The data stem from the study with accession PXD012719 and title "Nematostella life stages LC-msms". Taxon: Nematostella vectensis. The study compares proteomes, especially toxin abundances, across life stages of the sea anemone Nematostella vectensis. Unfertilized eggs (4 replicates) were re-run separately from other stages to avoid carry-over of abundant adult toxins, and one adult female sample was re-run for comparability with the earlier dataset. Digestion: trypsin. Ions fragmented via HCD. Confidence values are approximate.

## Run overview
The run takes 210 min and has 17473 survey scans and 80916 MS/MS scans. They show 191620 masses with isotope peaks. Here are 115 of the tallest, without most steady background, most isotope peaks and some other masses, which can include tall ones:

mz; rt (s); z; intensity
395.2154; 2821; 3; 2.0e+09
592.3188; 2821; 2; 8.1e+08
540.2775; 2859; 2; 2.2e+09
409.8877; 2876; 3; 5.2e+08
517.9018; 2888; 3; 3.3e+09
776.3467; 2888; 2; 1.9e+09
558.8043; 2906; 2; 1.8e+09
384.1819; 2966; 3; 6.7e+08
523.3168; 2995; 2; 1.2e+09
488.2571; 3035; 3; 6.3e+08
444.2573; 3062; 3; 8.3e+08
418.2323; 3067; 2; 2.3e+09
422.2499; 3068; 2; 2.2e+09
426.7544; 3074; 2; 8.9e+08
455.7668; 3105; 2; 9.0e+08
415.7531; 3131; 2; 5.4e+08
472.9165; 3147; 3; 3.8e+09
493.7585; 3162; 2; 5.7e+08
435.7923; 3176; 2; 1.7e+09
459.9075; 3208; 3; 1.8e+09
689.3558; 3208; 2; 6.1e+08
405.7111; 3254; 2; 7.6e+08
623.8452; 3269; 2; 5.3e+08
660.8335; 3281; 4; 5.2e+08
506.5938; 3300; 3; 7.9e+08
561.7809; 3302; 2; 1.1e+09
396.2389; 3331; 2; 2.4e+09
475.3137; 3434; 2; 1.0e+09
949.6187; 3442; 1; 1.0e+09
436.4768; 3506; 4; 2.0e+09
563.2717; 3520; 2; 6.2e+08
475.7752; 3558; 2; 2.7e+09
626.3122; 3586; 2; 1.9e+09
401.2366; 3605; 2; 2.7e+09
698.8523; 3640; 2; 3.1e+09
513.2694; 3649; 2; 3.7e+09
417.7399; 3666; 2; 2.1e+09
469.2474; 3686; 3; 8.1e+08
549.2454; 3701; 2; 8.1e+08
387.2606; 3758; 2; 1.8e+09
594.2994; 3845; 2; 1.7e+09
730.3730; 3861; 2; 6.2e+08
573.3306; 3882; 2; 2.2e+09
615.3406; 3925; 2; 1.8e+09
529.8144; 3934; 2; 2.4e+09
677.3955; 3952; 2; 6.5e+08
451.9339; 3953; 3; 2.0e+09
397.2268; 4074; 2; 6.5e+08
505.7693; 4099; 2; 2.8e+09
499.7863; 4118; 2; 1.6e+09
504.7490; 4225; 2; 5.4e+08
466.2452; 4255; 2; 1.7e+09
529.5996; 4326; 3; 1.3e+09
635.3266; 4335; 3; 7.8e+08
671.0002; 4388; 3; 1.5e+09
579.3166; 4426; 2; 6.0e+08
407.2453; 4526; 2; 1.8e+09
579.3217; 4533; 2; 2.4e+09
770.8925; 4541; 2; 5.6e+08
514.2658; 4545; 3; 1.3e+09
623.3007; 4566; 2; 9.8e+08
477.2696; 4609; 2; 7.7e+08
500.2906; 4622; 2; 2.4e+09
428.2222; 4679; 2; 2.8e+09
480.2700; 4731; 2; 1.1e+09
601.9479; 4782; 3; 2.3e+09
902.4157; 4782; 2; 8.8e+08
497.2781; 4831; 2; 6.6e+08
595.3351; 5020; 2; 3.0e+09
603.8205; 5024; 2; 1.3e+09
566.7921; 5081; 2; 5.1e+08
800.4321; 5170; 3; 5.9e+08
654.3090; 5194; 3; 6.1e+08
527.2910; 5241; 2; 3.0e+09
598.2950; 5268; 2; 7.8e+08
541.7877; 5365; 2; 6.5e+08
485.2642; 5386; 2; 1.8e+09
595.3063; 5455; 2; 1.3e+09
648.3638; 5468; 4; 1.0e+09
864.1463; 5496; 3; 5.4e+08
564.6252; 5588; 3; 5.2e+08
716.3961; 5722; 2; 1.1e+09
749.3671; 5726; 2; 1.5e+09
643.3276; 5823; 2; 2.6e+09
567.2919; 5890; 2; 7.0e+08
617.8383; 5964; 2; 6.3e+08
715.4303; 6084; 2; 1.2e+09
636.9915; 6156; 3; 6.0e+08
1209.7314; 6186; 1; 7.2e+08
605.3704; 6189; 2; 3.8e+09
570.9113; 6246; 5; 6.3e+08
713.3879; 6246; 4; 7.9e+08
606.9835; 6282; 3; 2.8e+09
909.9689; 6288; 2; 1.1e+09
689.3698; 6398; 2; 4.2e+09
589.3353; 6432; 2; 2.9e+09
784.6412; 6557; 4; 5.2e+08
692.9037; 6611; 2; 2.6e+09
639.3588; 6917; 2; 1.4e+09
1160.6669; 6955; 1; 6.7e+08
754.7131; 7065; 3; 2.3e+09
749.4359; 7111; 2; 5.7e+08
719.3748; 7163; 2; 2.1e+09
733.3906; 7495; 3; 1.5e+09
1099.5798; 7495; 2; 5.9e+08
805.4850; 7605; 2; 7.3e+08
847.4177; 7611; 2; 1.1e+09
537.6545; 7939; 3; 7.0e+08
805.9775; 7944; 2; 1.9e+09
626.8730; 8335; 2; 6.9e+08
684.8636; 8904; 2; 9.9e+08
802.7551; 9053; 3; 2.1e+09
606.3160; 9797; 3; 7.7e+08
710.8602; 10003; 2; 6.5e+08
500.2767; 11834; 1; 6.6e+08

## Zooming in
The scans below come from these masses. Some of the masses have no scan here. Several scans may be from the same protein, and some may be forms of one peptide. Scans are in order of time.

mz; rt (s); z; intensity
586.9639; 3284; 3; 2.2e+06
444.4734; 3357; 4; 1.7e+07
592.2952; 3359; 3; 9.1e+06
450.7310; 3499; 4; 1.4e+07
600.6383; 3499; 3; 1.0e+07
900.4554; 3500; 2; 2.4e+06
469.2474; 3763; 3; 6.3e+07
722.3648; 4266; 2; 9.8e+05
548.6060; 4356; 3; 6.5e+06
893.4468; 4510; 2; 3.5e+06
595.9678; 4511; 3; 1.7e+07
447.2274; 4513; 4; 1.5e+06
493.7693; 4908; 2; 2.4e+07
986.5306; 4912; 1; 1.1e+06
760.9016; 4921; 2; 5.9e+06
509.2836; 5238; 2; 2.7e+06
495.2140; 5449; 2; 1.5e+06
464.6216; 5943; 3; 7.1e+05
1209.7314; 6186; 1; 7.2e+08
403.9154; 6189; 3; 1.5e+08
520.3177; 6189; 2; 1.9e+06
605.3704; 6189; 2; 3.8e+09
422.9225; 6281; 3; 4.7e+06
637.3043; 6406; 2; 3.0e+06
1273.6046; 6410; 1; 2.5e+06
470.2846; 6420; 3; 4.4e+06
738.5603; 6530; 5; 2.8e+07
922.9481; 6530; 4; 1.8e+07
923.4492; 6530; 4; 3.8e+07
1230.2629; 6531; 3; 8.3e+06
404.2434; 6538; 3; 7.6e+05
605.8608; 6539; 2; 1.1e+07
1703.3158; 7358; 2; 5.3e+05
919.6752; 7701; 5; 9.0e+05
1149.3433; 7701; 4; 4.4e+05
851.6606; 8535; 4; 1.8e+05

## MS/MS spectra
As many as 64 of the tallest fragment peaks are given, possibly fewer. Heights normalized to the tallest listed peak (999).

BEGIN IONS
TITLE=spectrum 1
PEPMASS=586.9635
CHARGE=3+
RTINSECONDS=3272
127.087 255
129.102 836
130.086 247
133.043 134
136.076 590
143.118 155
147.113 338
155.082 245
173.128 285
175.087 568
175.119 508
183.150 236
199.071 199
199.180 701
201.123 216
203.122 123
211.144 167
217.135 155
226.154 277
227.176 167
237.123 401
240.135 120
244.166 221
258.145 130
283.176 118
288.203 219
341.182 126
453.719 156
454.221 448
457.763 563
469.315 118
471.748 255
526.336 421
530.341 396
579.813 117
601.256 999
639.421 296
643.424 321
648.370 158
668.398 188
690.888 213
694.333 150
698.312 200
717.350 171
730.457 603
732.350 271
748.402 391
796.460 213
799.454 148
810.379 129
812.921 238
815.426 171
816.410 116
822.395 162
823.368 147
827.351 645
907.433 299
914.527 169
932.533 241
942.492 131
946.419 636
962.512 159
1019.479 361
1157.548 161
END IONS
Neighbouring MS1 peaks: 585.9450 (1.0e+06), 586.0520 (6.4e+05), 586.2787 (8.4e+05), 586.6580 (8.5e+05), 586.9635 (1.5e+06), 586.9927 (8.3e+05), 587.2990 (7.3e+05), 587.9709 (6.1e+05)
What each peak is:
y1 175.119
y4 530.341
y5 643.424
y6 730.457
y7 932.533
y9(2+) 579.813
b5 601.256
b6 698.312
b7 827.351
y7-H2O 914.527
y7-H2O(2+) 457.763
internal LNIK 469.315
Potential peptides:
  AEREDPEW[Oxidation]SLNIKR, 0.90
From: Vitellogenin (NEMVEDRAFT_v1g205229, A7S177)

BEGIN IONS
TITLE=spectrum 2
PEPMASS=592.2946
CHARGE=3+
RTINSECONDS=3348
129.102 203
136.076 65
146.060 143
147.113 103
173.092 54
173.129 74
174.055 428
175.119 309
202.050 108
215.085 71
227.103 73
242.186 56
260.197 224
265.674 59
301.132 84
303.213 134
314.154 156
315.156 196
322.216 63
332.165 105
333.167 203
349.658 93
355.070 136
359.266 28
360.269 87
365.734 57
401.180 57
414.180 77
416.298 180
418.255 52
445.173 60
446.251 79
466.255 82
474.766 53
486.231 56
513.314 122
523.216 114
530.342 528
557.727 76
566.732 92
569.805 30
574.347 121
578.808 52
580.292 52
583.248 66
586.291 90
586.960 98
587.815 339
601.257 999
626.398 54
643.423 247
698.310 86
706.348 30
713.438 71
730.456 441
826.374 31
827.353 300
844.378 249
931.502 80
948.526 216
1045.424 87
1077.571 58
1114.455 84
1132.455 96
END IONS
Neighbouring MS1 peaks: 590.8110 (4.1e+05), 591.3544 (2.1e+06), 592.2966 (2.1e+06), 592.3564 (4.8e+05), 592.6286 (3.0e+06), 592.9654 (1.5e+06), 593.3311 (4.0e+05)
Relative to scan 1, this peptide measures about 15.99 Da heavier. Recurring here: scan 1's b5, b6, b7, y1, y4, y5 and y6. Moved by the same mass, divided by the ion's charge: that scan's y7 to 948.526, y9(2+) to 587.815.
What each peak is:
y1 175.119
y2 303.213
y3 416.298
y4 530.342
y4(2+) 265.674
y5 643.423
y5(2+) 322.216
y6 730.456
y6(2+) 365.734
y7 948.526
y7(2+) 474.766
y8 1077.571
y9(2+) 587.815
b4 486.231
b5 601.257
b5(2+) 301.132
b6 698.310
b6(2+) 349.658
b7 827.353
b7(2+) 414.180
b8 1045.424
b8(2+) 523.216
b9 1132.455
b9(2+) 566.732
y4-NH3 513.314
y5-NH3 626.398
y7-NH3 931.502
y7-NH3(2+) 466.255
y9-H2O(2+) 578.808
b5-H2O 583.248
b9-H2O(2+) 557.727
a2 173.092
precursor-H2O(3+) 586.291
internal PE 227.103
internal IK 242.186
internal RED 401.180
internal PEW[Dioxidation] 445.173
Potential peptides:
  AEREDPEW[Dioxidation]SLNIKR, 0.90
From: Vitellogenin (NEMVEDRAFT_v1g205229, A7S177)

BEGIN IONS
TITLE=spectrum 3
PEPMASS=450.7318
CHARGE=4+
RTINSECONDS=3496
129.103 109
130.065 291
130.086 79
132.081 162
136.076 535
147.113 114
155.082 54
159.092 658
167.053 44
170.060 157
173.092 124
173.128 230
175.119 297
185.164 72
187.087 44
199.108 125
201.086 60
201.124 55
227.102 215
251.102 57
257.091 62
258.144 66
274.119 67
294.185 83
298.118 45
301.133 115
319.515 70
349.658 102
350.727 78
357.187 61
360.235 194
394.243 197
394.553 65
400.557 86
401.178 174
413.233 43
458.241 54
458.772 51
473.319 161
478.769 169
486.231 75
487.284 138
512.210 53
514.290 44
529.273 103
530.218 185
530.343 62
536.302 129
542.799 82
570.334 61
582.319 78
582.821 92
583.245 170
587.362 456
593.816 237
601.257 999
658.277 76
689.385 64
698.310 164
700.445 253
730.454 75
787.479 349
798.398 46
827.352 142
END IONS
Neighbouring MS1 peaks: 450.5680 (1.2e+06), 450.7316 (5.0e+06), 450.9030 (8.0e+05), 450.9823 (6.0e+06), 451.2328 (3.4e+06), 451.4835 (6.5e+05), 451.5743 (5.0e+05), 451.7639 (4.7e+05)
Compared with scan 2, this peptide measures about 25.04 Da heavier. The peaks in common include scan 2's b4, b5, b5(2+), b6, b6(2+), b7 and y1. Moved by the same mass, divided by the ion's charge: scan 2's y7(2+) to 487.284.
What each peak is:
y1 175.119
y2 360.235
y3 473.319
y4 587.362
y4(2+) 294.185
y5 700.445
y5(2+) 350.727
y6 787.479
y6(2+) 394.243
y7(2+) 487.284
y9(3+) 400.557
b2 201.086
b3 357.187
b4 486.231
b5 601.257
b5(2+) 301.133
b6 698.310
b6(2+) 349.658
b7 827.352
y4-NH3 570.334
y7-NH3(2+) 478.769
y8-H2O(2+) 542.799
b5-H2O 583.245
a2 173.092
internal SL-CO 173.128
internal PE-CO 199.108
internal SL 201.124
internal PE 227.102
internal WS 274.119
internal RED 401.178
internal ERED 530.218
W immonium 159.092
Potential peptides:
  AEREDPEWSLNIK[Carbamidomethyl]R, 0.90
From: Vitellogenin (NEMVEDRAFT_v1g205229, A7S177)

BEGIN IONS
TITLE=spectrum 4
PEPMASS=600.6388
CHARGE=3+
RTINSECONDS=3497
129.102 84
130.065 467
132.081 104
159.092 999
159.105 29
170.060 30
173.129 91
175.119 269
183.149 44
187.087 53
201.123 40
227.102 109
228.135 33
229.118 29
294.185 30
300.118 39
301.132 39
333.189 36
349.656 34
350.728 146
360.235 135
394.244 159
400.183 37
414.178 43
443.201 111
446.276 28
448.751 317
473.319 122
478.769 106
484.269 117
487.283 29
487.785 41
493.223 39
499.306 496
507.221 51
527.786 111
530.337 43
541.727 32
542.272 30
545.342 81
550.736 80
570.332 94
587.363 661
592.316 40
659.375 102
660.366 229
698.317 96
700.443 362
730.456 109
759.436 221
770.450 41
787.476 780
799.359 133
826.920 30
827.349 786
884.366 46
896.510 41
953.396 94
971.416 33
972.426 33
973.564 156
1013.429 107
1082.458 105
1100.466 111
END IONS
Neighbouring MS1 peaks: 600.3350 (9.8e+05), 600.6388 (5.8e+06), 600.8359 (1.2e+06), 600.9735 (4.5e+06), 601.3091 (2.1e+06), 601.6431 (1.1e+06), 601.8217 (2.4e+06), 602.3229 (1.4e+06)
The same neutral mass as scan 3, in a different charge state and at about the same time. The peaks in common include that scan's y3, y4, y4(2+), y5, y5(2+), y6, y6(2+) and y7(2+).
What each peak is:
y1 175.119
y2 360.235
y3 473.319
y4 587.363
y4(2+) 294.185
y5 700.443
y5(2+) 350.728
y6 787.476
y6(2+) 394.244
y7 973.564
y7(2+) 487.283
b5(2+) 301.132
b6 698.317
b6(2+) 349.656
b7 827.349
b7(2+) 414.178
b8 1013.429
b8(2+) 507.221
b9 1100.466
b9(2+) 550.736
y4-NH3 570.332
y6-NH3 770.450
y7-NH3(2+) 478.769
b9-H2O 1082.458
b9-H2O(2+) 541.727
a7 799.359
internal SL-CO 173.129
internal SL 201.123
internal PE 227.102
internal LN 228.135
W immonium 159.092
Potential peptides:
  AEREDPEWSLNIK[Carbamidomethyl]R, 0.90
From: Vitellogenin (NEMVEDRAFT_v1g205229, A7S177)

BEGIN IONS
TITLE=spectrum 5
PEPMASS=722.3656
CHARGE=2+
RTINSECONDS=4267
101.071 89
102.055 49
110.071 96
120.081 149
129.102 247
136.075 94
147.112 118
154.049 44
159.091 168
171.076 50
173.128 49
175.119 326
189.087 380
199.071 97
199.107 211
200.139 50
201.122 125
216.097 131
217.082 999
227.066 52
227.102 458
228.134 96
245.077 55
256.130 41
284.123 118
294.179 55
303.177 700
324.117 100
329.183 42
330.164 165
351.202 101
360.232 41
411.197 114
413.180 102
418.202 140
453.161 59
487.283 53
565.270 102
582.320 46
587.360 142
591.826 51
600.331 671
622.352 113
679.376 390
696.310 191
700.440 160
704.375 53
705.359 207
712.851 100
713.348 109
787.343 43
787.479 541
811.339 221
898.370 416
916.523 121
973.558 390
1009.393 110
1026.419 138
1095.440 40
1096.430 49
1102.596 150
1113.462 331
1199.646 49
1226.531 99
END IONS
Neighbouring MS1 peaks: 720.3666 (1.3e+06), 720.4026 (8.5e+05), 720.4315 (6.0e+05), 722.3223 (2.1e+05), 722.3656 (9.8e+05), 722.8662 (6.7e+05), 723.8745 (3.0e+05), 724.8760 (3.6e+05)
Relative to scan 4, the neutral mass is about 356.18 Da lighter. Shared peaks include scan 4's y1, y2, y4, y5, y6, y7 and y7(2+).
What each peak is:
y1 175.119
y2 360.232
y4 587.360
y5 700.440
y6 787.479
y7 973.558
y7(2+) 487.283
y8 1102.596
y9 1199.646
y9(2+) 600.331
b2 245.077
b2-H2O 227.066
b3-H2O 324.117
b4-H2O 453.161
a1 102.055
a2 217.082
internal PEW 413.180
W immonium 159.091
Potential peptides:
  EDPEWSLNIK[Carbamidomethyl]R, 0.90
From: Vitellogenin (NEMVEDRAFT_v1g205229, A7S177)

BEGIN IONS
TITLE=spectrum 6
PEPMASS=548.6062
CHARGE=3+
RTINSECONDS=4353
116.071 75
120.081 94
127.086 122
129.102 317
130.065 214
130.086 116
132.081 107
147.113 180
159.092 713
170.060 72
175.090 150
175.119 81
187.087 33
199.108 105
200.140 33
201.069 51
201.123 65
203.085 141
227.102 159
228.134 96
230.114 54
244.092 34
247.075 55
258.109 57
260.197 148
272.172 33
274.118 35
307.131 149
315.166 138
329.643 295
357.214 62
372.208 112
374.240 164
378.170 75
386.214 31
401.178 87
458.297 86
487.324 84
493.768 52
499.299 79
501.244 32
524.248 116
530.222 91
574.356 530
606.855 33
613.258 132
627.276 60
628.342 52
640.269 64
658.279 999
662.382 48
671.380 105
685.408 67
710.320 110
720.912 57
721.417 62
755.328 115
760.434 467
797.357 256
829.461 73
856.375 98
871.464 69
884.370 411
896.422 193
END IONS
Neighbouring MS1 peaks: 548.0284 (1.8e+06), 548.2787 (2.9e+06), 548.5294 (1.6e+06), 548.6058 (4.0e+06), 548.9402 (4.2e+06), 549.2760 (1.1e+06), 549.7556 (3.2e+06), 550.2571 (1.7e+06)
What each peak is:
y1 147.113
y2 260.197
y3 374.240
y4 487.324
y5 574.356
y6 760.434
y8(2+) 493.768
b2 258.109
b5 658.279
b5(2+) 329.643
b6 755.328
b6(2+) 378.170
b7 884.370
y1-H2O 129.102
y1-NH3 130.086
y3-NH3 357.214
y6-NH3(2+) 372.208
y7-H2O 871.464
b5-H2O 640.269
b10-NH3(2+) 627.276
a2 230.114
a3 386.214
a7 856.375
internal PE-CO 199.108
internal LN-CO 200.140
internal SL 201.123
internal PE 227.102
internal LN 228.134
internal WS 274.118
internal SLN 315.166
internal RED 401.178
internal WSLN 501.244
internal ERED 530.222
W immonium 159.092
Potential peptides:
  [Carbamidomethyl]-AEREDPEWSLNIK, 0.60
  AE[Carbamidomethyl]REDPEWSLNIK, 0.10
From: Vitellogenin (NEMVEDRAFT_v1g205229, A7S177), if the peptide is right

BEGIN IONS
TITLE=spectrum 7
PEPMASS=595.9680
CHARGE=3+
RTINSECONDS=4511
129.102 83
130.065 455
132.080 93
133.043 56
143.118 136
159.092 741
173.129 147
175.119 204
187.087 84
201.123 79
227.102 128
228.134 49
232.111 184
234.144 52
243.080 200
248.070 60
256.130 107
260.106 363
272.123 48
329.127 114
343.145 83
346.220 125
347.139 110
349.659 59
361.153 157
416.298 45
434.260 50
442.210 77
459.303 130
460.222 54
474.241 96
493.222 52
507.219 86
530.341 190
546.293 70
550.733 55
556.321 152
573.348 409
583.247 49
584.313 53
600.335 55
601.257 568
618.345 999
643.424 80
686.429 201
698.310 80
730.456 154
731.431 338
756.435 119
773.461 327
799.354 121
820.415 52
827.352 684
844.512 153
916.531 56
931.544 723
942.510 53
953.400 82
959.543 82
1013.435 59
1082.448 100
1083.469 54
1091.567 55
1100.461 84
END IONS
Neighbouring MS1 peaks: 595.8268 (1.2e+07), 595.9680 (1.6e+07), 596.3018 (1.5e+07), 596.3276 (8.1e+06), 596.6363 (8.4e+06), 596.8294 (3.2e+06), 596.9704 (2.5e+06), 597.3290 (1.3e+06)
Relative to scan 4, the neutral mass is about 14.01 Da lighter. Recurring here: that scan's b6, b6(2+), b7, b8, b8(2+), b9, b9(2+) and y1. Shifted by that mass: that scan's y2 to 346.220, y3 to 459.303, y4 to 573.348, y5 to 686.429, y6 to 773.461.
What each peak is:
y1 175.119
y2 346.220
y3 459.303
y4 573.348
y5 686.429
y6 773.461
y7 959.543
b5 601.257
b6 698.310
b6(2+) 349.659
b7 827.352
b8 1013.435
b8(2+) 507.219
b9 1100.461
b9(2+) 550.733
y4-NH3 556.321
y6-NH3 756.435
y7-NH3 942.510
y9-H2O(2+) 584.313
b5-H2O 583.247
b9-H2O 1082.448
a7 799.354
internal SL-CO 173.129
internal SL 201.123
internal PE 227.102
internal LN 228.134
W immonium 159.092
Potential peptides:
  AEREDPEWSLNIK[Carbamyl]R, 0.90
From: Vitellogenin (NEMVEDRAFT_v1g205229, A7S177)

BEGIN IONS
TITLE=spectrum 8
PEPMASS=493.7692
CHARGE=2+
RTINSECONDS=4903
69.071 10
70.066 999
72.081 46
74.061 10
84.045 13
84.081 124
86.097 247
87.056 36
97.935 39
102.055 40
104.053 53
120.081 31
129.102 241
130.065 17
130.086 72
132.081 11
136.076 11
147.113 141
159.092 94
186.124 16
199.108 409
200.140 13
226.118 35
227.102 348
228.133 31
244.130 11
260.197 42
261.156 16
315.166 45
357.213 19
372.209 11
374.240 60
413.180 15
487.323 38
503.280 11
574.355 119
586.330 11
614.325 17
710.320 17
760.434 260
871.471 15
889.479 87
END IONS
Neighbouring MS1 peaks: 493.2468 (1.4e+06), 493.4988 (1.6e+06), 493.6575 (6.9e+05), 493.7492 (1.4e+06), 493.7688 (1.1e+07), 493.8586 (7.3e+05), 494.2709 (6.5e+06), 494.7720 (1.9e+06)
What each peak is:
y1 147.113
y2 260.197
y3 374.240
y4 487.323
y5 574.355
y6 760.434
y7 889.479
b2 227.102
b3 413.180
y1-H2O 129.102
y1-NH3 130.086
y3-NH3 357.213
y6-NH3(2+) 372.209
y7-H2O 871.471
b6-NH3 710.320
a2 199.108
internal LN-CO 200.140
internal LN 228.133
internal SLN 315.166
P immonium 70.066
E-H2O immonium 84.045
K-NH3 immonium 84.081
L/I immonium 86.097
N immonium 87.056
E immonium 102.055
W immonium 159.092
Potential peptides:
  PEWSLNIK, 0.99
From: Vitellogenin (NEMVEDRAFT_v1g205229, A7S177)

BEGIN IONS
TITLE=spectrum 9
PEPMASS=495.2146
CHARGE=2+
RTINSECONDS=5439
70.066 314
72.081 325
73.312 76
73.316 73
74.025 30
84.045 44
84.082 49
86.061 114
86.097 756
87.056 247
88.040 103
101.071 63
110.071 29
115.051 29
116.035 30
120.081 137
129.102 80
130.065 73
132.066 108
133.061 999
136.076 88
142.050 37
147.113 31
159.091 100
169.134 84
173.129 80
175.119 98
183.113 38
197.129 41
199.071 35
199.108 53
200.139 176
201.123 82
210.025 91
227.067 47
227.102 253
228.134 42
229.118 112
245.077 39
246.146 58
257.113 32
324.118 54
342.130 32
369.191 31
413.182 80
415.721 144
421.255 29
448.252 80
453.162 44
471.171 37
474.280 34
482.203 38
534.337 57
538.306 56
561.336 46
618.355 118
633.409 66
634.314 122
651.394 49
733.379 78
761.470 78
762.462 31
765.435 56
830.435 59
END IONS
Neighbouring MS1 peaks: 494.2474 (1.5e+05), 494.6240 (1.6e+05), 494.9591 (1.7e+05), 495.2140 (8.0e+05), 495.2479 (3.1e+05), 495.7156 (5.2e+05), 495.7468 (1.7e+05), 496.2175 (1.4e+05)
What each peak is:
y1 133.061
y2 246.146
b2 245.077
b3 342.130
b4 471.171
y1-H2O 115.051
y1-NH3 116.035
y2-H2O 228.134
y2-NH3 229.118
b2-H2O 227.067
b3-H2O 324.118
b4-H2O 453.162
internal PEW 413.182
P immonium 70.066
E-H2O immonium 84.045
L/I immonium 86.097
N immonium 87.056
D immonium 88.040
W immonium 159.091
Potential peptides:
  EDPEWSLN, 0.98
From: Vitellogenin (NEMVEDRAFT_v1g205229, A7S177)

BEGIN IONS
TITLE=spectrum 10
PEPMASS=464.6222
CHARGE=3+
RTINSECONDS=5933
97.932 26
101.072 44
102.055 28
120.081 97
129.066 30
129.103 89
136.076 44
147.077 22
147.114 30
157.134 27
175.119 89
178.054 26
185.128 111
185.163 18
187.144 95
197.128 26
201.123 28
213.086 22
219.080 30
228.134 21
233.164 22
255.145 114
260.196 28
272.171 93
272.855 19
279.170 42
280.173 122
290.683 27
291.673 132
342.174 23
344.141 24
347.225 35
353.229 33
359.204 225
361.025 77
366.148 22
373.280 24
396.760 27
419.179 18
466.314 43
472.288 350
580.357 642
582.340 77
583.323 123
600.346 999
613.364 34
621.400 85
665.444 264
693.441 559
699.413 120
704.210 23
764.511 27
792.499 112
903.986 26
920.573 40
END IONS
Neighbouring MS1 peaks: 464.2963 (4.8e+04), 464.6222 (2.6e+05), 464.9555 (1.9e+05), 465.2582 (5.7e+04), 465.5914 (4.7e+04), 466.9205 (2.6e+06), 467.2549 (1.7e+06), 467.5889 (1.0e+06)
What each peak is:
y1 175.119
y2 272.171
y3 359.204
y4 472.288
y5 600.346
y6 699.413
b3 353.229
b4 466.314
b5 580.357
b5(2+) 290.683
b6 693.441
b6(2+) 347.225
b7(2+) 396.760
b8 920.573
y2-NH3 255.145
y3-NH3 342.174
y4-NH3(2+) 228.134
y5-H2O 582.340
y5-NH3 583.323
y5-H2O(2+) 291.673
a6 665.444
internal IS 201.123
Q immonium 101.072
Potential peptides:
  [Delta:H(2)C(2)]-RGILNLVQISPR, 0.70
From: Vitellogenin (NEMVEDRAFT_v1g205229, A7S177), if the peptide is right

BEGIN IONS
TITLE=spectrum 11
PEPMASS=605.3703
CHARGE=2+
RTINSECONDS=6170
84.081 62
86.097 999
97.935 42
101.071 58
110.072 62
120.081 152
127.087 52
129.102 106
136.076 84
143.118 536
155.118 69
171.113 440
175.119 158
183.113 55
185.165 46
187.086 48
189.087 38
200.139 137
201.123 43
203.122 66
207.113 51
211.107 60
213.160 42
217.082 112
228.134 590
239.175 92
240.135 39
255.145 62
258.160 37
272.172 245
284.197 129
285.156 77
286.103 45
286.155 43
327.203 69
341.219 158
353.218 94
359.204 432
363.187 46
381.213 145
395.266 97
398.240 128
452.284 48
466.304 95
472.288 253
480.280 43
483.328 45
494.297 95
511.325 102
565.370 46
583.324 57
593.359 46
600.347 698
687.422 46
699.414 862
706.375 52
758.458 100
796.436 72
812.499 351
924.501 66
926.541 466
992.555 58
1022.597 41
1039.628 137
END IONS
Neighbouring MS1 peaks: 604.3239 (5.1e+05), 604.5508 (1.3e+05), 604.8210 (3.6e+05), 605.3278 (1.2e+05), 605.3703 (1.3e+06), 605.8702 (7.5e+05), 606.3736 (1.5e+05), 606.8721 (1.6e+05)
What each peak is:
y1 175.119
y2 272.172
y3 359.204
y4 472.288
y5 600.347
y6 699.414
y7 812.499
y8 926.541
y9 1039.628
b2 171.113
b3 284.197
b4 398.240
b5 511.325
y2-NH3 255.145
y5-NH3 583.324
y9-NH3 1022.597
b4-NH3 381.213
b5-NH3 494.297
a2 143.118
a5 483.328
internal IS-H2O 183.113
internal LV-CO 185.165
internal LN-CO 200.139
internal IS 201.123
internal LV 213.160
internal LN 228.134
internal NLV 327.203
internal ILN 341.219
L/I immonium 86.097
Q immonium 101.071
Potential peptides:
  GILNLVQISPR, 0.99
From: Vitellogenin (NEMVEDRAFT_v1g205229, A7S177)

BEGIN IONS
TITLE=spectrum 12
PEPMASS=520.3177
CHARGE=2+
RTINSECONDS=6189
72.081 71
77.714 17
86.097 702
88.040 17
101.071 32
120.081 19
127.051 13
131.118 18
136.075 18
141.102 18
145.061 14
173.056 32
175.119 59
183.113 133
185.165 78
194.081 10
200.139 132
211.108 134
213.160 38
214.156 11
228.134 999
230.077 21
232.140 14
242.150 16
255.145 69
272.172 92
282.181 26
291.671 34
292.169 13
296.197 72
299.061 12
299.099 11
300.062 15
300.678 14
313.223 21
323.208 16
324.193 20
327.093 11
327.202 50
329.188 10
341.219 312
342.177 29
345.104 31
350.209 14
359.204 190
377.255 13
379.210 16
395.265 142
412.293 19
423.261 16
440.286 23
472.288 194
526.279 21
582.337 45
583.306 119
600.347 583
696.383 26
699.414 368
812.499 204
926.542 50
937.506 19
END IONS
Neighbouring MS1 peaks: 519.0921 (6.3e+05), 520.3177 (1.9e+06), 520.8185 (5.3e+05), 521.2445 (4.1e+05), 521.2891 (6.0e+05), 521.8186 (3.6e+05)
Compared with scan 11, this peptide measures about 170.11 Da lighter. The two peak together, so the shorter may have broken off the longer in the ion source. Recurring here: that scan's y1, y2, y3, y4, y5, y6, y7 and y8. Shifted by that mass: scan 11's b4 to 228.134 (b2 here), b5 to 341.219 (b3 here).
What each peak is:
y1 175.119
y2 272.172
y3 359.204
y4 472.288
y5 600.347
y5(2+) 300.678
y6 699.414
y6(2+) 350.209
y7 812.499
y8 926.542
b2 228.134
b3 341.219
b4 440.286
y2-NH3 255.145
y3-NH3 342.177
y5-H2O 582.337
y5-H2O(2+) 291.671
b2-NH3 211.108
b3-H2O 323.208
b3-NH3 324.193
b4-NH3 423.261
a2 200.139
a3 313.223
a4 412.293
internal LV-CO 185.165
internal LV 213.160
internal QI-CO 214.156
internal QI 242.150
internal NLV 327.202
V immonium 72.081
L/I immonium 86.097
Q immonium 101.071
Potential peptides:
  LNLVQISPR, 0.99
From: Vitellogenin (NEMVEDRAFT_v1g205229, A7S177)

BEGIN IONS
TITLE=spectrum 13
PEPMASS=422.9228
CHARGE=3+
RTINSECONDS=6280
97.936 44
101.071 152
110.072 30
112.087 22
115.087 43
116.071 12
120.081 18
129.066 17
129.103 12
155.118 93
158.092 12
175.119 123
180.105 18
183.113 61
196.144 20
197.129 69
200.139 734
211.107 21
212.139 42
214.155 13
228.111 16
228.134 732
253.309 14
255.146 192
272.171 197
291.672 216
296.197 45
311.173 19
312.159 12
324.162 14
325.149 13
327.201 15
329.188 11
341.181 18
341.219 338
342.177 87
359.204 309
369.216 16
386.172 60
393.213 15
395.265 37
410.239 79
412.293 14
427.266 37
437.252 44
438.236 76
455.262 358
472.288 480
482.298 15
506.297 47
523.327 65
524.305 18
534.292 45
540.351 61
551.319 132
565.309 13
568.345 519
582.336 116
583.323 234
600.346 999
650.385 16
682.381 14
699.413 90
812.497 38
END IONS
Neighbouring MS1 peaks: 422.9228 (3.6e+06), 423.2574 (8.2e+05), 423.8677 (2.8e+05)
Against scan 11, the neutral mass is about 57.02 Da heavier. The peaks in common include that scan's y1, y2, y3, y4, y5, y6 and y7. Shifted by that mass: scan 11's b2 to 228.134, b3 to 341.219, b4 to 455.262, b5 to 568.345.
What each peak is:
y1 175.119
y2 272.171
y3 359.204
y3(2+) 180.105
y4 472.288
y5 600.346
y6 699.413
y7 812.497
b2 228.134
b3 341.219
b4 455.262
b5 568.345
y1-NH3 158.092
y2-NH3 255.146
y3-NH3 342.177
y5-H2O 582.336
y5-NH3 583.323
y5-H2O(2+) 291.672
b4-H2O 437.252
b4-NH3 438.236
b5-NH3 551.319
b6-NH3 650.385
a2 200.139
a4 427.266
a5 540.351
internal NLV 327.201
Q immonium 101.071
R-NH3 immonium 112.087
Potential peptides:
  [Carbamidomethyl]-GILNLVQISPR, 0.70
From: Vitellogenin (NEMVEDRAFT_v1g205229, A7S177), if the peptide is right

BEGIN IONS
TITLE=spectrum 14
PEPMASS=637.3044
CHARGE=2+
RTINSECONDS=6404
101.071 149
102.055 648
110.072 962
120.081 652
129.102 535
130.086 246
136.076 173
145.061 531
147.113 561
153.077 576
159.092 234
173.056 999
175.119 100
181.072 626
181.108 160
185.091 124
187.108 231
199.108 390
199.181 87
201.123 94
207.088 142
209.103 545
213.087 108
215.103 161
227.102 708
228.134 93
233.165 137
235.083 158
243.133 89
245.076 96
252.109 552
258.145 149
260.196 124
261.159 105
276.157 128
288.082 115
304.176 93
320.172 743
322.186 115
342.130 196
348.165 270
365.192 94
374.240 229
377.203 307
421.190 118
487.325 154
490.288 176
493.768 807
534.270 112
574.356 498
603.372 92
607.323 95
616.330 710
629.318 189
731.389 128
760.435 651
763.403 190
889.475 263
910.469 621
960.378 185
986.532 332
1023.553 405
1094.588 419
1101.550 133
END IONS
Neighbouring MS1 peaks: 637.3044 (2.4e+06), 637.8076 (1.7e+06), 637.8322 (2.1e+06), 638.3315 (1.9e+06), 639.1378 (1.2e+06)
Relative to scan 8, the neutral mass is about 287.07 Da heavier. The peaks in common include scan 8's y1, y2, y3, y4, y5, y6 and y7.
What each peak is:
y1 147.113
y2 260.196
y3 374.240
y4 487.325
y5 574.356
y6 760.435
y7 889.475
y8 986.532
y8(2+) 493.768
y9 1101.550
b1 173.056
b2 288.082
y1-H2O 129.102
y1-NH3 130.086
a1 145.061
internal DPE 342.130
E immonium 102.055
W immonium 159.092
Potential peptides:
  [Carbamyl]-EDPEWSLNIK, 0.90
From: Vitellogenin (NEMVEDRAFT_v1g205229, A7S177)

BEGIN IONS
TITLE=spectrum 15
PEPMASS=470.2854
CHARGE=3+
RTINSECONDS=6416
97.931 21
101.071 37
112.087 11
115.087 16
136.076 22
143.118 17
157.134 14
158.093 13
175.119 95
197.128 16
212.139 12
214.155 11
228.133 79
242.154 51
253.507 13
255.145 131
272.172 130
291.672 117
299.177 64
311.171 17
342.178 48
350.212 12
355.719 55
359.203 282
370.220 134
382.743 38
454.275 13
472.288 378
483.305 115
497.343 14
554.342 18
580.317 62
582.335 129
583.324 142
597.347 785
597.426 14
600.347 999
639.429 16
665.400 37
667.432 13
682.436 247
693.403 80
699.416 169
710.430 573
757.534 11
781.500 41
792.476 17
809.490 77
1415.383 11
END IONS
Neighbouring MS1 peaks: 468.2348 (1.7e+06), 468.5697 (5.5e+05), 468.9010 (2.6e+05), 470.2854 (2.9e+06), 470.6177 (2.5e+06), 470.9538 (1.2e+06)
Compared with scan 11, the neutral mass is about 199.11 Da heavier. The peaks in common include scan 11's y1, y2, y3, y4, y5 and y6. Moved by the same mass: scan 11's b2 to 370.220 (b3 here), b3 to 483.305 (b4 here), b4 to 597.347 (b5 here), b5 to 710.430 (b6 here).
What each peak is:
y1 175.119
y2 272.172
y3 359.203
y4 472.288
y5 600.347
y6 699.416
y6(2+) 350.212
b3 370.220
b4 483.305
b4(2+) 242.154
b5 597.347
b5(2+) 299.177
b6 710.430
b6(2+) 355.719
y1-NH3 158.093
y2-NH3 255.145
y3-NH3 342.178
y4-H2O 454.275
y4-NH3(2+) 228.133
y5-H2O 582.335
y5-NH3 583.324
y5-H2O(2+) 291.672
b5-NH3 580.317
b6-NH3 693.403
b7-NH3 792.476
a6 682.436
Q immonium 101.071
R-NH3 immonium 112.087
Potential peptides:
  [Carbamyl]-RGILNLVQISPR, 0.80
From: Vitellogenin (NEMVEDRAFT_v1g205229, A7S177), if the peptide is right

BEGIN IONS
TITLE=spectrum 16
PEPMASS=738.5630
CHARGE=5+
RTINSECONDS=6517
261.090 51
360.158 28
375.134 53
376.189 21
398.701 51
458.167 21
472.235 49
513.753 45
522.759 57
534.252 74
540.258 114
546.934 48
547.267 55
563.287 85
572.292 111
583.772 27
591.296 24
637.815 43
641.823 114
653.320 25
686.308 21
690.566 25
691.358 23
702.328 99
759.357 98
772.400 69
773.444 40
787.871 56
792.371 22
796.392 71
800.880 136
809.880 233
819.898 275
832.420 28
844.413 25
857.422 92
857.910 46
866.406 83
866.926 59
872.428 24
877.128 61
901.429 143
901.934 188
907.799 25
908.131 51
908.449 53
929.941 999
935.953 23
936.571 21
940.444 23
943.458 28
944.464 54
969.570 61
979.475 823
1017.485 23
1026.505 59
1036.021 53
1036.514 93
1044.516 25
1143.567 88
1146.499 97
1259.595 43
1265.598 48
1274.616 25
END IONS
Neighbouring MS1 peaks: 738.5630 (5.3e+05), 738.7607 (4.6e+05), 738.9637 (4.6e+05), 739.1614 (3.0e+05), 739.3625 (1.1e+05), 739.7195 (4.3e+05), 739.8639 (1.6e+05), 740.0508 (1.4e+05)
What each peak is:
y9(2+) 591.296
y10(2+) 641.823
y11(2+) 691.358
y13(2+) 819.898
y13(3+) 546.934
y14(2+) 901.429
y15(2+) 929.941
y16(2+) 979.475
y16(3+) 653.320
y17(2+) 1036.021
b7 796.392
b7(2+) 398.701
b8 943.458
b8(2+) 472.235
b9 1044.516
b9(2+) 522.759
b10 1143.567
b10(2+) 572.292
b11 1274.616
b11(2+) 637.815
b12(2+) 702.328
b13(2+) 759.357
b14(2+) 809.880
b14(3+) 540.258
b17(2+) 944.464
y10-NH3 1265.598
b9-H2O 1026.505
b9-H2O(2+) 513.753
b10-H2O(2+) 563.287
b14-H2O(2+) 800.880
b15-H2O(2+) 857.422
b15-NH3(2+) 857.910
b17-NH3(2+) 935.953
b18-NH3(2+) 1017.485
internal ME 261.090
internal VME 360.158
internal MEN 375.134
y13(3+) isotope 547.267
y14(2+) isotope 901.934
y17(2+) isotope 1036.514
Potential peptides:
  TKHENSVFTVMENTLVGYC[Carbamidomethyl]PVTYTTLNERER, 0.99
From: Vitellogenin (NEMVEDRAFT_v1g205229, A7S177)

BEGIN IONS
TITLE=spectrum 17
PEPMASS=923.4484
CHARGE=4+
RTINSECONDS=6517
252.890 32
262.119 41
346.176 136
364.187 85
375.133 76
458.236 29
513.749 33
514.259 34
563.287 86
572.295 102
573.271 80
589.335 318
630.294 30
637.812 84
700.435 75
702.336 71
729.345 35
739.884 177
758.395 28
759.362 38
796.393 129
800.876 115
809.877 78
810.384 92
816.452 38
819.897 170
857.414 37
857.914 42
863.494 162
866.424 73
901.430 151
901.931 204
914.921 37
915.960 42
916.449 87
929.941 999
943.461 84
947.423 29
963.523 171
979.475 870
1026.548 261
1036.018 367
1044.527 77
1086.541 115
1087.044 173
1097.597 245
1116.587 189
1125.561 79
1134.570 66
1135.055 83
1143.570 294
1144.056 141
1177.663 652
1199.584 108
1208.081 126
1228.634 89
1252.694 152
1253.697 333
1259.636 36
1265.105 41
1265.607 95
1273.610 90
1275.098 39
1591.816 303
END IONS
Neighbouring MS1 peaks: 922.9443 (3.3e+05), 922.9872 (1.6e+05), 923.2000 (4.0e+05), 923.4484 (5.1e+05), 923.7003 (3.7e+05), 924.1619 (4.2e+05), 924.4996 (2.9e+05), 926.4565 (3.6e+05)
What each peak is:
y12(2+) 739.884
y13(2+) 819.897
y14(2+) 901.430
y15(2+) 929.941
y16(2+) 979.475
y17(2+) 1036.018
y18(2+) 1086.541
y20(2+) 1208.081
y21(2+) 1273.610
b7 796.393
b8 943.461
b9 1044.527
b10 1143.570
b10(2+) 572.295
b11(2+) 637.812
b12(2+) 702.336
b13(2+) 759.362
b14(2+) 809.877
b15(2+) 866.424
b16(2+) 915.960
y10-NH3 1265.607
y19-H2O(2+) 1134.570
y19-NH3(2+) 1135.055
y20-NH3(2+) 1199.584
y21-NH3(2+) 1265.105
b9-H2O(2+) 513.749
b10-H2O 1125.561
b10-H2O(2+) 563.287
b14-H2O(2+) 800.876
b15-H2O(2+) 857.414
b15-NH3(2+) 857.914
internal VTY-H2O 346.176
internal VTY 364.187
internal MEN 375.133
b14(2+) isotope 810.384
y14(2+) isotope 901.931
y18(2+) isotope 1087.044
Potential peptides:
  TKHENSVFTVMENTLVGYC[Carbamidomethyl]PVTYTTLNERER with an M+2 precursor, 0.90
From: Vitellogenin (NEMVEDRAFT_v1g205229, A7S177)

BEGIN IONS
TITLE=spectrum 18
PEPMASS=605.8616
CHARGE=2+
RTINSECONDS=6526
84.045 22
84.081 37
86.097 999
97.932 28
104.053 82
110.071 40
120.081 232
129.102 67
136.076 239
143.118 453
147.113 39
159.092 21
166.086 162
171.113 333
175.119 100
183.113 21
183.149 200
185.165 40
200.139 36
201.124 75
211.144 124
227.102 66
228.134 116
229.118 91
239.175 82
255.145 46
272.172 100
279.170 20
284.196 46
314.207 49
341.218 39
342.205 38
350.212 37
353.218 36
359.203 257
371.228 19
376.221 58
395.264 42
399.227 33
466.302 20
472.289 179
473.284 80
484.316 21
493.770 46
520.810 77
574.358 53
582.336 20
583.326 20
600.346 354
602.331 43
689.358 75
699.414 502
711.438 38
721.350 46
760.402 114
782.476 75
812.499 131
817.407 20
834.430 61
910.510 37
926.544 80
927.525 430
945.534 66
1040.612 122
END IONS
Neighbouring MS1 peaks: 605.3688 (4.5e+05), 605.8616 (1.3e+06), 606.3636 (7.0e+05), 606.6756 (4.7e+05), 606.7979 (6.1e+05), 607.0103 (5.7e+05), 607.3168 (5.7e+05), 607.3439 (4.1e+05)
Compared with scan 11, this peptide measures about 0.98 Da heavier. The peaks in common include that scan's b3, y1, y2, y3, y4, y5, y6 and y7. Shifted by that mass: scan 11's b4 to 399.227, y8 to 927.525, y9 to 1040.612.
What each peak is:
y1 175.119
y2 272.172
y3 359.203
y4 472.289
y5 600.346
y6 699.414
y6(2+) 350.212
y7 812.499
y8 927.525
y9 1040.612
y9(2+) 520.810
b2 171.113
b3 284.196
b4 399.227
y2-NH3 255.145
y5-H2O 582.336
y5-NH3 583.326
a2 143.118
a4 371.228
internal IS-H2O 183.113
internal VQ-CO 200.139
internal IS 201.124
internal VQ 228.134
internal LN[Deamidated] 229.118
internal LVQ 341.218
internal ILN[Deamidated] 342.205
Q-NH3 immonium 84.045
L/I immonium 86.097
Potential peptides:
  GILN[Deamidated]LVQISPR, 0.99
From: Vitellogenin (NEMVEDRAFT_v1g205229, A7S177)

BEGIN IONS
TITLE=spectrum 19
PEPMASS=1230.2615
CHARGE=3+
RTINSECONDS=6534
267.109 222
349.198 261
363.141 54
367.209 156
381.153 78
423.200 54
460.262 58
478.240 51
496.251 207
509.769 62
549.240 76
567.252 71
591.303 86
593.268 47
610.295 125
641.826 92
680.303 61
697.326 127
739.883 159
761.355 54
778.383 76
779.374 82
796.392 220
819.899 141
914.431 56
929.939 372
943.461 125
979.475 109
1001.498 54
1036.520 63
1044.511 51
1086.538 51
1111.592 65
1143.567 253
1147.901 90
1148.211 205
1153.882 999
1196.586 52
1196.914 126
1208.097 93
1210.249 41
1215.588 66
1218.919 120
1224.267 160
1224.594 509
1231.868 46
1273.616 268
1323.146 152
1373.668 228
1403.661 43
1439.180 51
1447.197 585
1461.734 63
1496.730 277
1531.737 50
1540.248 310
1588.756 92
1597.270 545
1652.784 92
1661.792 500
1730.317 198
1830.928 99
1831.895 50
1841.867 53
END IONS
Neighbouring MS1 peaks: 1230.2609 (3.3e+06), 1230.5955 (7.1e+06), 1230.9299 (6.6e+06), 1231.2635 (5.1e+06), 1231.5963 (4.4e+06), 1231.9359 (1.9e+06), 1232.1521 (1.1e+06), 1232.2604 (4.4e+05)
Same neutral mass as scan 16, at another charge and at about the same time. Shared peaks include scan 16's b7, b8, b9, y9(2+), y10(2+), y13(2+), y15(2+) and y16(2+).
What each peak is:
y3 460.262
y8(2+) 509.769
y9(2+) 591.303
y10(2+) 641.826
y12(2+) 739.883
y13(2+) 819.899
y15(2+) 929.939
y16(2+) 979.475
y18(2+) 1086.538
y21(2+) 1273.616
y22(2+) 1323.146
y23(2+) 1373.668
y24(2+) 1447.197
y25(2+) 1496.730
y26(2+) 1540.248
y27(2+) 1597.270
y28(2+) 1661.792
y29(2+) 1730.317
y29(3+) 1153.882
y30(3+) 1196.586
b3 367.209
b4 496.251
b5 610.295
b6 697.326
b7 796.392
b8 943.461
b9 1044.511
b12 1403.661
y8-NH3 1001.498
y12-NH3 1461.734
y26-NH3(2+) 1531.737
y27-NH3(2+) 1588.756
y28-H2O(2+) 1652.784
b3-H2O 349.198
b4-H2O 478.240
b5-NH3 593.268
b6-NH3 680.303
b7-H2O 778.383
b7-NH3 779.374
precursor-H2O(3+) 1224.267
precursor-NH3(3+) 1224.594
internal HE 267.109
internal HEN-H2O 363.141
internal HEN 381.153
y30(3+) isotope 1196.914
Potential peptides:
  TKHENSVFTVMENTLVGYC[Carbamidomethyl]PVTYTTLNERER, 0.99
From: Vitellogenin (NEMVEDRAFT_v1g205229, A7S177)

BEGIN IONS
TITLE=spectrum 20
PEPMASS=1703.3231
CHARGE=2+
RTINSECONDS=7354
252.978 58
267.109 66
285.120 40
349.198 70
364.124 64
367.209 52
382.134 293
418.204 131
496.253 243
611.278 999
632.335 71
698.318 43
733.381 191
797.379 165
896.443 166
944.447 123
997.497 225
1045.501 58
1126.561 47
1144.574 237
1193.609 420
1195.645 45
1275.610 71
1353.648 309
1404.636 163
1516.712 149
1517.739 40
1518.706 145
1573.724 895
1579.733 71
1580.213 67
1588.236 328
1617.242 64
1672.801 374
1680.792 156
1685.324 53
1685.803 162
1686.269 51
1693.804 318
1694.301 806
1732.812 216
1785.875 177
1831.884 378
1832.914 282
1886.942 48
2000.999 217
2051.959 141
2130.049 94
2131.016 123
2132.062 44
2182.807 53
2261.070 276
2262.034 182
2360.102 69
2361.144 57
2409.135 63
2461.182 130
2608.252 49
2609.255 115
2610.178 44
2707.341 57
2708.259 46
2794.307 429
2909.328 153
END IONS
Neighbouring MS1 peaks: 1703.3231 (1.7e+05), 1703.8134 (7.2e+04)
What each peak is:
y3 418.204
y5 632.335
y6 733.381
y7 896.443
y8 997.497
y10 1193.609
y11 1353.648
y12 1516.712
y13 1573.724
y14 1672.801
y15 1785.875
y16 1886.942
y17 2000.999
y18 2130.049
y19 2261.070
y20 2360.102
y21 2461.182
y22 2608.252
y23 2707.341
y24 2794.307
y25 2909.328
y27(2+) 1588.236
b3 367.209
b4 496.253
b5 611.278
b6 698.318
b7 797.379
b8 944.447
b9 1045.501
b10 1144.574
b11 1275.610
b12 1404.636
b13 1518.706
b15 1732.812
b16 1831.884
b18 2051.959
y27-NH3(2+) 1579.733
b3-H2O 349.198
b10-H2O 1126.561
precursor-H2O(2+) 1693.804
precursor-NH3(2+) 1694.301
internal HE 267.109
internal HEN[Deamidated]-H2O 364.124
internal HEN[Deamidated] 382.134
y22 isotope 2609.255
Potential peptides:
  TKHEN[Deamidated]SVFTVMENTLVGYC[Carbamidomethyl]PVTYTTLNER with an M+1 precursor, 0.90
From: Vitellogenin (NEMVEDRAFT_v1g205229, A7S177)

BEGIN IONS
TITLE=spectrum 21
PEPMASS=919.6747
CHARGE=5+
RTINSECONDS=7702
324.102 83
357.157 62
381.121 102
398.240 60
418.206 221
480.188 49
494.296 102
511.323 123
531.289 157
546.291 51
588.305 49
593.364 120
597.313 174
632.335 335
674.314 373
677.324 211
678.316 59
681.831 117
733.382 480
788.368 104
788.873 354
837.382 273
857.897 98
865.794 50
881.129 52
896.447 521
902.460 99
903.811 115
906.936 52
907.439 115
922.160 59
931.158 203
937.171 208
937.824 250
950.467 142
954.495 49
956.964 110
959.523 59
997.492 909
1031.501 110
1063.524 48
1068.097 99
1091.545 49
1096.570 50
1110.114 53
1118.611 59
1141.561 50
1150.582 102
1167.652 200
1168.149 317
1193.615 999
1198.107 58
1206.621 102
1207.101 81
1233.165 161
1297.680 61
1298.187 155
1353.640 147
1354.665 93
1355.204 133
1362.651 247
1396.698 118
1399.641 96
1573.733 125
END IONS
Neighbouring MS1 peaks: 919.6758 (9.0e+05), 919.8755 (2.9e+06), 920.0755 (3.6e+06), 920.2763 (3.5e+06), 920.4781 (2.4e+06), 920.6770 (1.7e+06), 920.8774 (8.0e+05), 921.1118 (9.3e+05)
What each peak is:
y3 418.206
y4 531.289
y5 632.335
y6 733.382
y7 896.447
y8 997.492
y9 1096.570
y10 1193.615
y10(2+) 597.313
y11 1353.640
y11(2+) 677.324
y13 1573.733
b4 398.240
b5 511.323
b21(2+) 1167.652
b22(2+) 1233.165
b23(2+) 1297.680
b25(3+) 937.171
y10-H2O(2+) 588.305
b5-NH3 494.296
b6-NH3 593.364
internal YC[Carbamidomethyl] 324.102
internal C[Carbamidomethyl]PV 357.157
internal GYC[Carbamidomethyl] 381.121
internal VGYC[Carbamidomethyl] 480.188
b21(2+) isotope 1168.149
b23(2+) isotope 1298.187
Potential peptides:
  GILNLVQISPRTKHENSVFTVMENTLVGYC[Carbamidomethyl]PVTYTTLNER, 0.90
From: Vitellogenin (NEMVEDRAFT_v1g205229, A7S177)

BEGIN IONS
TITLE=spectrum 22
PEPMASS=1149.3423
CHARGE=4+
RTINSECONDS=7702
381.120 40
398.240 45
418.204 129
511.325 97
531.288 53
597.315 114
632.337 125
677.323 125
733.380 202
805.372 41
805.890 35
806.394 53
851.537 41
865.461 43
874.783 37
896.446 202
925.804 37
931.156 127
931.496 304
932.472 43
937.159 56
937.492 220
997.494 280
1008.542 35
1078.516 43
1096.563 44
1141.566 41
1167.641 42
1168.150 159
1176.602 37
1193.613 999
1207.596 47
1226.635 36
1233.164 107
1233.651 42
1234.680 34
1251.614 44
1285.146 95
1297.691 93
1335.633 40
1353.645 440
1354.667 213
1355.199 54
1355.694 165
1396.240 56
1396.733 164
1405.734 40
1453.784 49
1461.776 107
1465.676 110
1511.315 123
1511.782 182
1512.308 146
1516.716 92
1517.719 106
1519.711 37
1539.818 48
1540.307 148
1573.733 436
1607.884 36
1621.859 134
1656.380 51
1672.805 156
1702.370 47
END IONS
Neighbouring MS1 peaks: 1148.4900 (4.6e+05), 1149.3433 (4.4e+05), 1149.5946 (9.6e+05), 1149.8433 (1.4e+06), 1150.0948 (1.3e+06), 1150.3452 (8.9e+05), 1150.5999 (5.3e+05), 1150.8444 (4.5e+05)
Same neutral mass as scan 21, at another charge and at about the same time. Recurring here: that scan's y7, y8, y9, y10, y10(2+), y11, y11(2+) and y13.
What each peak is:
y3 418.204
y4 531.288
y5 632.337
y6 733.380
y7 896.446
y8 997.494
y9 1096.563
y10 1193.613
y10(2+) 597.315
y11 1353.645
y11(2+) 677.323
y12 1516.716
y13 1573.733
y14 1672.805
b4 398.240
b5 511.325
b8 851.537
b21(2+) 1167.641
b22(2+) 1233.164
b23(2+) 1297.691
b23(3+) 865.461
b25(3+) 937.159
b26(2+) 1461.776
b27(2+) 1511.315
b28(2+) 1539.818
b33(3+) 1233.651
y10-NH3 1176.602
y11-H2O 1335.633
b25-H2O(2+) 1396.240
b25-NH3(2+) 1396.733
internal GYC[Carbamidomethyl] 381.120
y12 isotope 1517.719
b28(2+) isotope 1540.307
Potential peptides:
  GILNLVQISPRTKHENSVFTVMENTLVGYC[Carbamidomethyl]PVTYTTLNER, 0.90
From: Vitellogenin (NEMVEDRAFT_v1g205229, A7S177)

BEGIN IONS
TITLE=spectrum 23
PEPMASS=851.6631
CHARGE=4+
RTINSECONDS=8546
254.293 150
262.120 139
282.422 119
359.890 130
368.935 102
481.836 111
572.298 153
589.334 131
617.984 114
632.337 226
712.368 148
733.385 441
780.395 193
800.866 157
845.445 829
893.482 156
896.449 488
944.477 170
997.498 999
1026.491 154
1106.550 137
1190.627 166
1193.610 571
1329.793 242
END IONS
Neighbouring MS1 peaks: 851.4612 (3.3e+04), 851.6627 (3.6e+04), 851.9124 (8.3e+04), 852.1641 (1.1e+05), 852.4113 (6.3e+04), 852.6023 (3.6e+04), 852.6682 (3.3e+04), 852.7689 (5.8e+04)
Relative to scan 21, the neutral mass is about 1190.71 Da lighter. The peaks in common include scan 21's y5, y6, y7, y8 and y10. Moved by the same mass, divided by the ion's charge: scan 21's b21(2+) to 572.298 (b10(2+) here).
What each peak is:
y5 632.337
y6 733.385
y7 896.449
y8 997.498
y10 1193.610
b10(2+) 572.298
b17(2+) 944.477
Potential peptides:
  TKHENSVFTVMENTLVGYC[Carbamidomethyl]PVTYTTLNER, 0.90
From: Vitellogenin (NEMVEDRAFT_v1g205229, A7S177)

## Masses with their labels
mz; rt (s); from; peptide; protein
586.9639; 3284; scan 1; AEREDPEW[Oxidation]SLNIKR; Vitellogenin (A7S177)
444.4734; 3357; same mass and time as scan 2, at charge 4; AEREDPEW[Dioxidation]SLNIKR; Vitellogenin (A7S177)
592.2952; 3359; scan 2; AEREDPEW[Dioxidation]SLNIKR; Vitellogenin (A7S177)
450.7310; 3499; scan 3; AEREDPEWSLNIK[Carbamidomethyl]R; Vitellogenin (A7S177)
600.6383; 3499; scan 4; AEREDPEWSLNIK[Carbamidomethyl]R; Vitellogenin (A7S177)
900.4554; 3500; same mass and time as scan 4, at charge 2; AEREDPEWSLNIK[Carbamidomethyl]R; Vitellogenin (A7S177)
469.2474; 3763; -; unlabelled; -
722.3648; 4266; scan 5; EDPEWSLNIK[Carbamidomethyl]R; Vitellogenin (A7S177)
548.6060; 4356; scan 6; [Carbamidomethyl]-AEREDPEWSLNIK (uncertain); Vitellogenin (A7S177), if the peptide is right
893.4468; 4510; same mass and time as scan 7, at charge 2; AEREDPEWSLNIK[Carbamyl]R; Vitellogenin (A7S177)
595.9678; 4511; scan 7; AEREDPEWSLNIK[Carbamyl]R; Vitellogenin (A7S177)
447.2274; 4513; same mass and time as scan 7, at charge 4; AEREDPEWSLNIK[Carbamyl]R; Vitellogenin (A7S177)
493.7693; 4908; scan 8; PEWSLNIK; Vitellogenin (A7S177)
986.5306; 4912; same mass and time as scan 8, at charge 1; PEWSLNIK; Vitellogenin (A7S177)
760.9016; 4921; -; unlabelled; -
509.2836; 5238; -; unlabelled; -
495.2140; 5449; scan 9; EDPEWSLN; Vitellogenin (A7S177)
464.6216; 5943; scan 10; [Delta:H(2)C(2)]-RGILNLVQISPR (uncertain); Vitellogenin (A7S177), if the peptide is right
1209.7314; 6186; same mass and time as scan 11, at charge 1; GILNLVQISPR; Vitellogenin (A7S177)
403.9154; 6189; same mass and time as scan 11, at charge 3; GILNLVQISPR; Vitellogenin (A7S177)
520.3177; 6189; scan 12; LNLVQISPR; Vitellogenin (A7S177)
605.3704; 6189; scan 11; GILNLVQISPR; Vitellogenin (A7S177)
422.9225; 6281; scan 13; [Carbamidomethyl]-GILNLVQISPR (uncertain); Vitellogenin (A7S177), if the peptide is right
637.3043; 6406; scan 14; [Carbamyl]-EDPEWSLNIK; Vitellogenin (A7S177)
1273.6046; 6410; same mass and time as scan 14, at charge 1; [Carbamyl]-EDPEWSLNIK; Vitellogenin (A7S177)
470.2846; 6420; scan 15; [Carbamyl]-RGILNLVQISPR (uncertain); Vitellogenin (A7S177), if the peptide is right
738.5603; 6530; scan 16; TKHENSVFTVMENTLVGYC[Carbamidomethyl]PVTYTTLNERER; Vitellogenin (A7S177)
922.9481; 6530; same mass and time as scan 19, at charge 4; TKHENSVFTVMENTLVGYC[Carbamidomethyl]PVTYTTLNERER; Vitellogenin (A7S177)
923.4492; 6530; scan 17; TKHENSVFTVMENTLVGYC[Carbamidomethyl]PVTYTTLNERER with an M+2 precursor; Vitellogenin (A7S177)
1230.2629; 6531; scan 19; TKHENSVFTVMENTLVGYC[Carbamidomethyl]PVTYTTLNERER; Vitellogenin (A7S177)
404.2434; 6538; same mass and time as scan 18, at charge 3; GILN[Deamidated]LVQISPR; Vitellogenin (A7S177)
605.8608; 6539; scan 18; GILN[Deamidated]LVQISPR; Vitellogenin (A7S177)
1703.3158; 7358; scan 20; TKHEN[Deamidated]SVFTVMENTLVGYC[Carbamidomethyl]PVTYTTLNER with an M+1 precursor; Vitellogenin (A7S177)
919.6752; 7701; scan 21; GILNLVQISPRTKHENSVFTVMENTLVGYC[Carbamidomethyl]PVTYTTLNER; Vitellogenin (A7S177)
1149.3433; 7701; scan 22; GILNLVQISPRTKHENSVFTVMENTLVGYC[Carbamidomethyl]PVTYTTLNER; Vitellogenin (A7S177)
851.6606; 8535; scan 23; TKHENSVFTVMENTLVGYC[Carbamidomethyl]PVTYTTLNER; Vitellogenin (A7S177)

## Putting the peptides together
- Scans 1, 2, 3, 4, 5, 7, 8, 9, 11, 12, 14, 16, 17, 18, 19, 20, 21, 22 and 23: 10 peptides of Vitellogenin (NEMVEDRAFT_v1g205229, A7S177). These scans cover residues 192-247 of its 1488 residues. Scans 6, 10, 13 and 15 may belong here too.